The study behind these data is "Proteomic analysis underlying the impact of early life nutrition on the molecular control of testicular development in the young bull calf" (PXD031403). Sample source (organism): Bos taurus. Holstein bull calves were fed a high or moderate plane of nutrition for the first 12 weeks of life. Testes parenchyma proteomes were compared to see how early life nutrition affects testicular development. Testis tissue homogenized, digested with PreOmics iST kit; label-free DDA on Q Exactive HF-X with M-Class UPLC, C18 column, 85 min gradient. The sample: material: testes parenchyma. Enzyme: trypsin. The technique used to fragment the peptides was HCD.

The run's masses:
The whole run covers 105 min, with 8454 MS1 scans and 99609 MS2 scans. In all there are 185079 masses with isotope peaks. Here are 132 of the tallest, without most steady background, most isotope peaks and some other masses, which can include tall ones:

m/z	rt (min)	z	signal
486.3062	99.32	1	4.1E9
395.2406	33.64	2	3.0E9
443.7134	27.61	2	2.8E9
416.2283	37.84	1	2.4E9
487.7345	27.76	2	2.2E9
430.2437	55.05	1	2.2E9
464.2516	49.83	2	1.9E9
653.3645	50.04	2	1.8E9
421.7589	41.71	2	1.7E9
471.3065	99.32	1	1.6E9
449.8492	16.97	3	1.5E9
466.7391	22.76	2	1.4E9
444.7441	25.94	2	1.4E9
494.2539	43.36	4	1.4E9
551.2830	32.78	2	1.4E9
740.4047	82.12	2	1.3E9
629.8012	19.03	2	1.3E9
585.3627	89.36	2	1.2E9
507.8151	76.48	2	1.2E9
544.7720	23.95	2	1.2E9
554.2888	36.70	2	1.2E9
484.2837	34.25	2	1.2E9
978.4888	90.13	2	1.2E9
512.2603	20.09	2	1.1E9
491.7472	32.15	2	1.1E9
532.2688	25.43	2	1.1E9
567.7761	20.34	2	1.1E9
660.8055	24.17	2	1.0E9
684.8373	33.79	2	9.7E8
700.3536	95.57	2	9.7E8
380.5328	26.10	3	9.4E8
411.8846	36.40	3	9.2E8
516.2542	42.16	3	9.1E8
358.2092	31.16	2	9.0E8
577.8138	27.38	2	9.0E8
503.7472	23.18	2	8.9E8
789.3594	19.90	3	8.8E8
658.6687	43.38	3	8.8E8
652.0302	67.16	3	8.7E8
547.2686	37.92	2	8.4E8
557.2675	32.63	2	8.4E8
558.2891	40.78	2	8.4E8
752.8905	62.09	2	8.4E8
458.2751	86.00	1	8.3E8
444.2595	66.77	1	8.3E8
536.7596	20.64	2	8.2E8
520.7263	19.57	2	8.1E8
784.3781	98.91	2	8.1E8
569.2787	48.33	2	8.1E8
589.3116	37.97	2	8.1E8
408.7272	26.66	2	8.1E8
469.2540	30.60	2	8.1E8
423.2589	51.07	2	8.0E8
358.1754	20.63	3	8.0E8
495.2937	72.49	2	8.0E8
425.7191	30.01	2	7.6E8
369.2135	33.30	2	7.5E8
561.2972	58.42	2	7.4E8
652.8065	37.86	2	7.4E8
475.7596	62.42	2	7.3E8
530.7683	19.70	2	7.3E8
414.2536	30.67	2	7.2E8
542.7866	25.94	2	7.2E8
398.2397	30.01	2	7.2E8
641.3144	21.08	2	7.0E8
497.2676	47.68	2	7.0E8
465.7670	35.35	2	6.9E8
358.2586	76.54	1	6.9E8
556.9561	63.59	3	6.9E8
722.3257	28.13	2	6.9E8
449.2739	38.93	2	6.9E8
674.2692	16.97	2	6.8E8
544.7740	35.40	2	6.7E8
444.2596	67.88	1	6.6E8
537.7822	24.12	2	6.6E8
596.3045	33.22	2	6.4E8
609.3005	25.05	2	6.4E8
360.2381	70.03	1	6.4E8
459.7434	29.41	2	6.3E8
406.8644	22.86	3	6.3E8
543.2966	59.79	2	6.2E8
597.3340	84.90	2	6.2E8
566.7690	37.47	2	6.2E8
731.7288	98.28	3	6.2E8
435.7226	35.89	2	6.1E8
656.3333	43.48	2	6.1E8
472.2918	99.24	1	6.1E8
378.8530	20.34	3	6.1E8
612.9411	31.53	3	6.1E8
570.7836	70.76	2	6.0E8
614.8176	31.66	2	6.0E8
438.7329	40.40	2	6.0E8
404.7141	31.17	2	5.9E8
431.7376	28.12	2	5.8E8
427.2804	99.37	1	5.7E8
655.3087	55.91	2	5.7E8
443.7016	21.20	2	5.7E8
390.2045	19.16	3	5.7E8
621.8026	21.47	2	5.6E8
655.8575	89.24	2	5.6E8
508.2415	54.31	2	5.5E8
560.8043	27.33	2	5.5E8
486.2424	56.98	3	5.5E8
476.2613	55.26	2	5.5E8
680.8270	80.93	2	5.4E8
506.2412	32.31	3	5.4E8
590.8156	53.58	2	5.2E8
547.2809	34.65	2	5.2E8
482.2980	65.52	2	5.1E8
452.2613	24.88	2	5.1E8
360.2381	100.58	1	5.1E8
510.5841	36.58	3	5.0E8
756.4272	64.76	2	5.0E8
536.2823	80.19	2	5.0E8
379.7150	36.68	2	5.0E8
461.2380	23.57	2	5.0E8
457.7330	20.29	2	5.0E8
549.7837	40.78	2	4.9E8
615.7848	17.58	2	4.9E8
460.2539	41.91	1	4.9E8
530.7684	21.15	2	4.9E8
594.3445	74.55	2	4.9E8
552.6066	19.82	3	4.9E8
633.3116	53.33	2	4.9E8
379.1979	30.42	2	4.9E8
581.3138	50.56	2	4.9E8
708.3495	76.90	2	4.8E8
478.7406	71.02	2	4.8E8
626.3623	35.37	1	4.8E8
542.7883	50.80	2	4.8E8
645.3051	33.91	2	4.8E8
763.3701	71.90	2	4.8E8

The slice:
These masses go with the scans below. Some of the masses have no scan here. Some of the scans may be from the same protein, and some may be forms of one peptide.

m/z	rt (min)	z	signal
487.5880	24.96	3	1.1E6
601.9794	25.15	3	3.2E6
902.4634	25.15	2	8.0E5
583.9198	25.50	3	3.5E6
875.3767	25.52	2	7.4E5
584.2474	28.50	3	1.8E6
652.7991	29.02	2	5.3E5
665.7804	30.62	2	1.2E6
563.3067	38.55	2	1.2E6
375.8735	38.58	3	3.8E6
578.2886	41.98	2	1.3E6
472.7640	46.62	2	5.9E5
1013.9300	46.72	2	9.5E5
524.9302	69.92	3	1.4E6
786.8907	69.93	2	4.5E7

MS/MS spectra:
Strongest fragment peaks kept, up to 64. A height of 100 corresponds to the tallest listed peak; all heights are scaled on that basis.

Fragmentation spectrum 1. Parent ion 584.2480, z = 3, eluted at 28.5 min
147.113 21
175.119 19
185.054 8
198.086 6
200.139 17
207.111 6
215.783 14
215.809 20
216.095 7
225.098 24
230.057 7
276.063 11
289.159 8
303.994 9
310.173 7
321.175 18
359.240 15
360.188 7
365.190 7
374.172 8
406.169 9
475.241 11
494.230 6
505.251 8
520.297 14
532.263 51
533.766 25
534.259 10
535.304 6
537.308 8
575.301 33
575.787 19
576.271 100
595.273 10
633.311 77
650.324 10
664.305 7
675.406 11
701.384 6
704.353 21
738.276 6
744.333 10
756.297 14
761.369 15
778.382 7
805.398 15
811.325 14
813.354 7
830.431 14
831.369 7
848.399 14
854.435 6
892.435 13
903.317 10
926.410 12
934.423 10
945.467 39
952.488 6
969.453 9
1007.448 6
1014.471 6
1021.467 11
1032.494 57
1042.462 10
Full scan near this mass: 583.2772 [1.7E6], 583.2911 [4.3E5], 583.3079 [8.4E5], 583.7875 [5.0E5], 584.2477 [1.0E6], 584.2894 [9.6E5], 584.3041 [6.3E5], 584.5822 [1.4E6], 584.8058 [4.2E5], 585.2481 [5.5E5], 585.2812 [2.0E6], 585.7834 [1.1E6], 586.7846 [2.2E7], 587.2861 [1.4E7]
Identified fragments:
175.12: y(1)
289.16: y(2)
475.24: y(3)
532.26: y(4)
633.31: y(5)
756.30: b(6)
761.37: y(6)
831.37: y(7)-NH3
848.40: y(7)
Possible sequences:
* N(+0.98)IHETC(+57.02)M(+15.99)SQTGWNR (prob. 65%)
* another sequence or form (prob. 35%)
From: Glucose-6-phosphate 1-dehydrogenase (G6PD, A0AAA9SCJ6), if the peptide is right

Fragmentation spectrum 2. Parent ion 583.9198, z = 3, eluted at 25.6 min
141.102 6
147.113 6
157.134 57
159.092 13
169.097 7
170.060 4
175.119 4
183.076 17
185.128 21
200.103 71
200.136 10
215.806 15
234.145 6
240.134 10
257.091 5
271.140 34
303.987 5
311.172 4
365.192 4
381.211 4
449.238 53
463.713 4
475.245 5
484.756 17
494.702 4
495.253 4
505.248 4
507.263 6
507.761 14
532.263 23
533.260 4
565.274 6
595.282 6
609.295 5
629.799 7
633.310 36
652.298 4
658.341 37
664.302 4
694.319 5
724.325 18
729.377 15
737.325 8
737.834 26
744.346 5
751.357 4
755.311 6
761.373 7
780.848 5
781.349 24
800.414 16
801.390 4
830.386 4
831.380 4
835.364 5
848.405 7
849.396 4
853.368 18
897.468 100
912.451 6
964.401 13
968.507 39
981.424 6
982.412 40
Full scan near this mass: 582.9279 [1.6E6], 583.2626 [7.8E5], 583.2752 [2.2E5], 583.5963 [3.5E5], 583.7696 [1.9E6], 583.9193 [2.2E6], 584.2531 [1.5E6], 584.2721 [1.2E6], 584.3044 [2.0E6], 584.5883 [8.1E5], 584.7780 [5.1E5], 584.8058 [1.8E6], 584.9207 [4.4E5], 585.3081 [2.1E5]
Identified fragments:
159.09: W immonium
175.12: y(1)
200.14: a(2)
365.19: b(3)
475.25: y(3)
532.26: y(4)
595.28: b(5)
633.31: y(5)
744.35: y(6)-NH3
755.31: b(6)
761.37: y(6)
830.39: y(7)-H2O
831.38: y(7)-NH3
848.41: y(7)
Possible sequences:
* NIHETC(+57.02)M(+15.99)SQTGWNR (prob. 90%)
From: Glucose-6-phosphate 1-dehydrogenase (G6PD, A0AAA9SCJ6)
Further peaks fit a co-eluting peptide: AIEENNNFSK, charge 2, m/z 583.28; its peaks: y(1) 147.11, b(2) 185.13, y(2) 234.15, y(3) 381.21, y(4) 495.25, y(5) 609.30, y(8) 981.42

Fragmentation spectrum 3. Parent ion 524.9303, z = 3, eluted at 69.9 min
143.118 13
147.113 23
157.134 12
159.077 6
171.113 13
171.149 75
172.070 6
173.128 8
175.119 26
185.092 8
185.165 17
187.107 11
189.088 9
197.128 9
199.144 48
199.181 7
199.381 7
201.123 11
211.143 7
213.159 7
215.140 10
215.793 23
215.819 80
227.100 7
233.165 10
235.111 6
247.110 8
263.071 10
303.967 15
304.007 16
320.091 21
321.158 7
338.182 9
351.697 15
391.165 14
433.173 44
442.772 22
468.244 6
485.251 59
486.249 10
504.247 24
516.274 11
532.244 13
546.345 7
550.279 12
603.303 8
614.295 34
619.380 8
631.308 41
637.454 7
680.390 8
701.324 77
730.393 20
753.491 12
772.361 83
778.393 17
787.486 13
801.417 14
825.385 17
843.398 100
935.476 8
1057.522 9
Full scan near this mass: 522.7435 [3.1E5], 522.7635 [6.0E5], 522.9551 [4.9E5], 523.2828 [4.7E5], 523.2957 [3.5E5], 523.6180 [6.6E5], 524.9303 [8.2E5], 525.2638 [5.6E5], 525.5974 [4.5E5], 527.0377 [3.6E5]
Identified fragments:
143.12: int IG-CO
159.08: int AS
171.11: int IG
171.15: a(2)
175.12: y(1)
185.17: int VI-CO
199.14: b(2)
213.16: int VI
263.07: int M(+15.99)D
320.09: int GM(+15.99)D
321.16: y(2)-NH3
338.18: y(2)
433.17: int IGM(+15.99)D
485.25: y(3)
614.30: y(4)
631.31: b(6)
701.32: y(5)
772.36: y(6)
801.42: b(8)
825.39: y(7)-H2O
843.40: y(7)
Possible sequences:
* VVIGM(+15.99)DVAASEFYR (prob. 99%)
From: Alpha-enolase (ENO1, Q9XSJ4) (or a close relative)

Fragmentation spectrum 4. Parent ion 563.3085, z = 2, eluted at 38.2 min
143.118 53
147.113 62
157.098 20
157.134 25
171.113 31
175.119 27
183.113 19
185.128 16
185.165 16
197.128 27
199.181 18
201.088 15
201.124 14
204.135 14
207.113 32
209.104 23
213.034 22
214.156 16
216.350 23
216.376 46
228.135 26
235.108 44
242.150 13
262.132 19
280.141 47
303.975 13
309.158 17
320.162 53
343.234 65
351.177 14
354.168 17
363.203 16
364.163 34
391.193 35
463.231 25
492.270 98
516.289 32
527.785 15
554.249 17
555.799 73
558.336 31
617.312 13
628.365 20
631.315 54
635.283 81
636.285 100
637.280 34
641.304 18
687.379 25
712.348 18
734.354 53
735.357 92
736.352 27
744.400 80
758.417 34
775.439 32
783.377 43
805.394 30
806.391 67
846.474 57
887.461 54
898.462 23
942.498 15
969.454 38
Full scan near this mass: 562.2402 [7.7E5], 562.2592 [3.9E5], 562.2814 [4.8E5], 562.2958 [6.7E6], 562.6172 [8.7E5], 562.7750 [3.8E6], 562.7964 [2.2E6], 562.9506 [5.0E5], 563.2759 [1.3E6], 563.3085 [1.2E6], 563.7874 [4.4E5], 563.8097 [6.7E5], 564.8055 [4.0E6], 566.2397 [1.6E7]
Identified fragments:
147.11: y(1)
262.13: b(3)-H2O
280.14: b(3)
343.23: y(3)
351.18: b(4)
492.27: y(9)^2
527.79: y(10)^2
712.35: b(7)
775.44: y(7)
783.38: b(8)
846.47: y(8)
Possible sequences:
* AAHADVFAPVK (prob. 99%)
From: Hexosyltransferase (CHPF, E1BMM8)
Further peaks fit a co-eluting peptide: GVYAVGDVC(+57.02)GK, charge 2, m/z 562.77; its peaks: b(2) 157.10, y(2) 204.14, b(3) 320.16, y(3) 364.16, y(4) 463.23, y(6) 635.28, y(7) 734.35, y(8) 805.39

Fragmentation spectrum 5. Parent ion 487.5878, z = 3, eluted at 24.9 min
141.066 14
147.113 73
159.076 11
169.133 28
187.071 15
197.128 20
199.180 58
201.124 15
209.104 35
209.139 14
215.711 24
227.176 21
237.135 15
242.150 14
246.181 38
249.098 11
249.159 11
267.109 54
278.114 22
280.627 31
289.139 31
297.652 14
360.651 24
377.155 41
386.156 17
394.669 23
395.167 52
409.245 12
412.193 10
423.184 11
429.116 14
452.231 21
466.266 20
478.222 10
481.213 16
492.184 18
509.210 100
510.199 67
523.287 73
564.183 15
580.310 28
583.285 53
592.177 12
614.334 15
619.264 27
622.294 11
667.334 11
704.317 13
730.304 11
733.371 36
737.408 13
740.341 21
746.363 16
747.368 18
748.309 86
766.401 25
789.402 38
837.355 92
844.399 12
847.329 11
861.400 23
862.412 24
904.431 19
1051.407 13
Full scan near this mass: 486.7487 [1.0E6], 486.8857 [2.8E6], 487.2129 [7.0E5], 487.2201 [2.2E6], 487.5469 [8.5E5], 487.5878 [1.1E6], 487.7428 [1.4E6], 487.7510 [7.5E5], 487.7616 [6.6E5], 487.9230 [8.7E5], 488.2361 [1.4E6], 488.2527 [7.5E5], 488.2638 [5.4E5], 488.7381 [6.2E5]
Identified fragments:
147.11: y(1)
169.13: a(2)
197.13: b(2)
583.29: y(10)^2
704.32: y(6)
Possible sequences:
* VPVPQHVAQDQDK (prob. 90%)
From: leucine--tRNA ligase (LARS2, E1B768)

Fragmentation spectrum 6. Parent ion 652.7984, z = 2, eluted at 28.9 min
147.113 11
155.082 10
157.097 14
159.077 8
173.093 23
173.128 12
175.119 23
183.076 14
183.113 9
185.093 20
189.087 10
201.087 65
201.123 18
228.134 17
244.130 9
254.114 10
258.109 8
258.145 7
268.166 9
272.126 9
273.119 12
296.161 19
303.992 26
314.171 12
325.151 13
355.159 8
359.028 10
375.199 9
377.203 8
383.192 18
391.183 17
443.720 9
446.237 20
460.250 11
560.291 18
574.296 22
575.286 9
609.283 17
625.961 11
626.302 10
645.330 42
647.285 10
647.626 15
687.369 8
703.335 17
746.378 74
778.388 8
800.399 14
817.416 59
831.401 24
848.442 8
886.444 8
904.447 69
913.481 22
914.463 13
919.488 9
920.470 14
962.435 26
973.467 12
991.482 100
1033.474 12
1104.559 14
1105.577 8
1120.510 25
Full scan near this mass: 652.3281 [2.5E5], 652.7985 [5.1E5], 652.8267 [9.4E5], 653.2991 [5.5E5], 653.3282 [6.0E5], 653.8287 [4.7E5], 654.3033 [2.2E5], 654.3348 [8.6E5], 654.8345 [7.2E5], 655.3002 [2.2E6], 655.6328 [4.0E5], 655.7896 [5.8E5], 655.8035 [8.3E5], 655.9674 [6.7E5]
Identified fragments:
157.10: a(2)
175.12: y(1)
185.09: b(2)
244.13: a(3)
254.11: b(3)-H2O
272.13: b(3)
273.12: y(2)-NH3
325.15: b(4)-H2O
460.25: y(4)
575.29: y(5)
609.28: y(11)^2
703.34: y(6)
831.40: y(7)
962.44: y(8)
1033.47: y(9)
1120.51: y(10)
Possible sequences:
* SPSAMQQDGLDR (prob. 99%)
From: TBC1 domain family member 4 (TBC1D4, E1BPA1)
Further peaks fit a co-eluting peptide: EALSSATAQAAER, charge 2, m/z 652.83; its peaks: b(2) 201.09, b(3) 314.17, y(3) 375.20, y(4) 446.24, y(5) 574.30, y(6) 645.33, y(7) 746.38, y(8) 817.42, y(9) 904.45, y(10) 991.48, y(11) 1104.56

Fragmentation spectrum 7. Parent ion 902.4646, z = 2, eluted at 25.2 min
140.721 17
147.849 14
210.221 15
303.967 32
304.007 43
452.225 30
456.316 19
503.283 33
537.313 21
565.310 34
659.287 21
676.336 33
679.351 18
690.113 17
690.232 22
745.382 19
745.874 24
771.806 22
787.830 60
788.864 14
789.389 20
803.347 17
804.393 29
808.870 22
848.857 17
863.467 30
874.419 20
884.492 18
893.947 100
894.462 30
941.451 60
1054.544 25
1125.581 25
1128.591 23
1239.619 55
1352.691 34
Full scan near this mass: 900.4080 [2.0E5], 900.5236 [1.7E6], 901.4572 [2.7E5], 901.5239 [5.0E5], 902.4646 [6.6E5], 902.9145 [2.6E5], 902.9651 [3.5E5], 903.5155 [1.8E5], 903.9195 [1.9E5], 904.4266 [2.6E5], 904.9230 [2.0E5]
Identified fragments:
452.23: b(4)
537.31: a(5)
565.31: b(5)
676.34: y(6)
679.35: b(6)
745.38: y(13)^2
804.39: y(7)
863.47: b(8)
893.95: parent-NH3^2
941.45: y(8)
1054.54: y(9)
1125.58: y(10)
1128.59: b(10)
1239.62: y(11)
1352.69: y(12)
Possible sequences:
* LNSHINALHQGTQTNR (prob. 99%)
From: Glucose-6-phosphate 1-dehydrogenase (G6PD, A0AAA9SCJ6)

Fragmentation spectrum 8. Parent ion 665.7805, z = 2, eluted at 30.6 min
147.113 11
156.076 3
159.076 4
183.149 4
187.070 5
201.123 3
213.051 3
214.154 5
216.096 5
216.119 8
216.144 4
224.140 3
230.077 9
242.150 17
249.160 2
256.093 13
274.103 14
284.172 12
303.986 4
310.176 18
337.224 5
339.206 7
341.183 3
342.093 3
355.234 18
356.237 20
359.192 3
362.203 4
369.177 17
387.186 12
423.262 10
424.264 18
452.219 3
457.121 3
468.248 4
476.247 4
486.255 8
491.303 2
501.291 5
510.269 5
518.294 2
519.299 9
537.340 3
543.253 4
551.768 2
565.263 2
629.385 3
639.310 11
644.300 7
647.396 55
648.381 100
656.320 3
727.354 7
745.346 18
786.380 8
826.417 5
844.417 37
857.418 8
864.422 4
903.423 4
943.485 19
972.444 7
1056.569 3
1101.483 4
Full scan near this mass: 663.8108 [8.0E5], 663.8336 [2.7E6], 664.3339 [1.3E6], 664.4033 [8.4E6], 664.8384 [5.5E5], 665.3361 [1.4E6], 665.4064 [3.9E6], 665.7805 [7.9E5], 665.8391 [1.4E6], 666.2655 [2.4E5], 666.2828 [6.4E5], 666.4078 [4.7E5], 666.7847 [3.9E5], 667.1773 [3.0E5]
Identified fragments:
147.11: y(1)
213.05: b(2)-NH3
230.08: b(2)
342.09: b(3)-NH3
362.20: y(3)
457.12: b(4)-NH3
476.25: y(4)
639.31: y(5)
786.38: y(6)
857.42: y(7)
972.44: y(8)
1101.48: y(9)
Possible sequences:
* DNEDAFYNSQK (prob. 90%)
From: TBC1 domain family member 4 (TBC1D4, E1BPA1)
Further peaks fit a co-eluting peptide: DASLVVTTSGDHK, charge 2, m/z 665.34; its peaks: b(2) 187.07, b(3) 274.10, y(2) 284.17, b(4) 387.19, b(5) 486.26, y(5) 543.25, y(6) 644.30, y(7) 745.35, y(8) 844.42, y(9) 943.49, y(10) 1056.57

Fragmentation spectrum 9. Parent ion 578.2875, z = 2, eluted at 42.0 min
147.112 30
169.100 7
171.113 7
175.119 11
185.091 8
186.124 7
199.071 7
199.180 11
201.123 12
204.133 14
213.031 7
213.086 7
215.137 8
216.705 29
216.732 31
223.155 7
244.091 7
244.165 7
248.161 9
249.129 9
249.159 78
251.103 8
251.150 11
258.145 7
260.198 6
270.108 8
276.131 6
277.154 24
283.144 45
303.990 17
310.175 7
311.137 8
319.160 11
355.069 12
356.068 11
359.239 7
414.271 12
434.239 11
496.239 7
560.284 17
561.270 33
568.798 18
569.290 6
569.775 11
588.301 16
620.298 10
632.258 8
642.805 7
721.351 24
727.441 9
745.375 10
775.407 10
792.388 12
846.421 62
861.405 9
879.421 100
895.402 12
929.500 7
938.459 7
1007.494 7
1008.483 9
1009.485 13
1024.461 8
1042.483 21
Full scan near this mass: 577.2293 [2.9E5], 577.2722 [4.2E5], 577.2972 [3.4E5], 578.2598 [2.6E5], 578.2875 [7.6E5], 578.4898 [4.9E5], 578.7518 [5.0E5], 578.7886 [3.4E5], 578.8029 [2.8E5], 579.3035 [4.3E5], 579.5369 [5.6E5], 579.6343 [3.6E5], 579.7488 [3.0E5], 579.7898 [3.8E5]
Identified fragments:
147.11: y(1)
248.16: y(2)
249.16: a(2)
277.15: b(2)
434.24: y(3)
569.78: parent-NH3^2
620.30: y(5)
721.35: y(6)
792.39: y(7)
861.41: y(8)-H2O
879.42: y(8)
1042.48: y(9)
Possible sequences:
* IYSATGEWTK (prob. 99%)
From: leucine--tRNA ligase (LARS2, E1B768)

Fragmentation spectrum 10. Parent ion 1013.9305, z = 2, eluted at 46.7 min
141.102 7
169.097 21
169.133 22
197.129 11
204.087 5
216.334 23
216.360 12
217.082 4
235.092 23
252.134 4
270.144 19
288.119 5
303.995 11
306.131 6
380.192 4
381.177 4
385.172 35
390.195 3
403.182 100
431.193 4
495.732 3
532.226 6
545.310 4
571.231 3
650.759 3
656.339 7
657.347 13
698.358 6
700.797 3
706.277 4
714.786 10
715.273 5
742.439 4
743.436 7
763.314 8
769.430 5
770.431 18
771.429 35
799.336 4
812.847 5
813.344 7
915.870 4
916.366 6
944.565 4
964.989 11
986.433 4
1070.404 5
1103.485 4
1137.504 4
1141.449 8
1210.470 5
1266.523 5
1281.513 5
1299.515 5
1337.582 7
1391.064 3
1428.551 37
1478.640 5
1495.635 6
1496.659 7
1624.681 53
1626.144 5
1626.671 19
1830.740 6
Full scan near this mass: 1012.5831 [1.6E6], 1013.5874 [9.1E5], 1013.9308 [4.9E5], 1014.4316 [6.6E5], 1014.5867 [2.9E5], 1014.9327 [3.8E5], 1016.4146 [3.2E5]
Identified fragments:
141.10: int PA-CO
169.10: int PA
169.13: a(2)
197.13: b(2)
217.08: y(2)-H2O
235.09: y(2)
252.13: int PAT-H2O
270.14: int PAT
288.12: y(3)-H2O
306.13: y(3)
385.17: y(4)-H2O
403.18: y(4)
431.19: int PGFE
532.23: y(5)
812.85: b(15)^2
813.34: b(15)^2 13C
915.87: y(17)^2
916.37: y(17)^2 13C
1137.50: b(10)
1266.52: b(11)
1337.58: b(12)
1495.64: b(14)
1624.68: b(15)
1830.74: y(17)
Possible sequences:
* PVPGFEEHEDEASAEPATD (prob. 90%)
From: Protein farnesyltransferase subunit beta (FNTB, P49355)

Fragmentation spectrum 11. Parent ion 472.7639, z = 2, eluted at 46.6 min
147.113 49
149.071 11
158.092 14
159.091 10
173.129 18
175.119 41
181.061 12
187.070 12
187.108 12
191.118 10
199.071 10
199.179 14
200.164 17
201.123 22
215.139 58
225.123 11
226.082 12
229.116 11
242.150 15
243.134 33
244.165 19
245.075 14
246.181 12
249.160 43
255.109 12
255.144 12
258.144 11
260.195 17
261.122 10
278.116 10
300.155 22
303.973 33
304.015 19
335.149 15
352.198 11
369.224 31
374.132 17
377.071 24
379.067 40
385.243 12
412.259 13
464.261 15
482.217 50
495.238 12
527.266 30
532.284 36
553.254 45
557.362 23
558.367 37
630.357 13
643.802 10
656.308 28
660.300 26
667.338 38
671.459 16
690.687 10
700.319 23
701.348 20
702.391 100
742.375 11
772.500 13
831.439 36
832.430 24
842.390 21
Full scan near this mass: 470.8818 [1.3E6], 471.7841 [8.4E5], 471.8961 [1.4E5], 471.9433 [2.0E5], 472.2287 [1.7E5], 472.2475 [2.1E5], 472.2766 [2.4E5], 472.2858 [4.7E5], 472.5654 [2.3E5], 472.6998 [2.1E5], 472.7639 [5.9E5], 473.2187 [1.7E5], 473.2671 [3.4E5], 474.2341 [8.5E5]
Identified fragments:
158.09: y(1)-NH3
175.12: y(1)
215.14: a(2)
225.12: b(2)-H2O
243.13: b(2)
255.14: y(2)-NH3
300.16: b(3)
352.20: y(3)-NH3
369.22: y(3)
532.28: y(4)
702.39: y(6)
831.44: y(7)
Possible sequences:
* IEGLYPPR (prob. 99%)
From: TBC1 domain family member 4 (TBC1D4, E1BPA1)

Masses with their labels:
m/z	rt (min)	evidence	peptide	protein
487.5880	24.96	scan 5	VPVPQHVAQDQDK	LARS2
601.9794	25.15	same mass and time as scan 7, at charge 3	LNSHINALHQGTQTNR	G6PD
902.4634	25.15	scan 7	LNSHINALHQGTQTNR	G6PD
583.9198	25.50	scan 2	NIHETC(+57.02)M(+15.99)SQTGWNR	G6PD
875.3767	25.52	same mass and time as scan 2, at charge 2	NIHETC(+57.02)M(+15.99)SQTGWNR	G6PD
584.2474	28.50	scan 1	N(+0.98)IHETC(+57.02)M(+15.99)SQTGWNR (uncertain)	G6PD, if the peptide is right
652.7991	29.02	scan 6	SPSAMQQDGLDR	TBC1D4
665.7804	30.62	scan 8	DNEDAFYNSQK	TBC1D4
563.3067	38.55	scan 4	AAHADVFAPVK	CHPF
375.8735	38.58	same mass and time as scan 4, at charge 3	AAHADVFAPVK	CHPF
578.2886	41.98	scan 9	IYSATGEWTK	LARS2
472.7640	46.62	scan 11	IEGLYPPR	TBC1D4
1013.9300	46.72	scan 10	PVPGFEEHEDEASAEPATD	FNTB
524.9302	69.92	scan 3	VVIGM(+15.99)DVAASEFYR	ENO1 (or a close relative)
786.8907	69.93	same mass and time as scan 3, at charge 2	VVIGM(+15.99)DVAASEFYR	ENO1 (or a close relative)

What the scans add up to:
- Scans 2 and 7: 2 peptides of Glucose-6-phosphate 1-dehydrogenase (G6PD, A0AAA9SCJ6). These scans cover residues 191-206 and 223-236 of its 585 residues. Scan 1 may belong here too.
- Scans 5 and 9: 2 peptides of leucine--tRNA ligase (LARS2, E1B768). These scans cover residues 40-49 and 853-865 of its 903 residues.
- Scans 6, 8 and 11: 3 peptides of TBC1 domain family member 4 (TBC1D4, E1BPA1). These scans cover residues 191-201, 470-477 and 789-800 of its 1299 residues.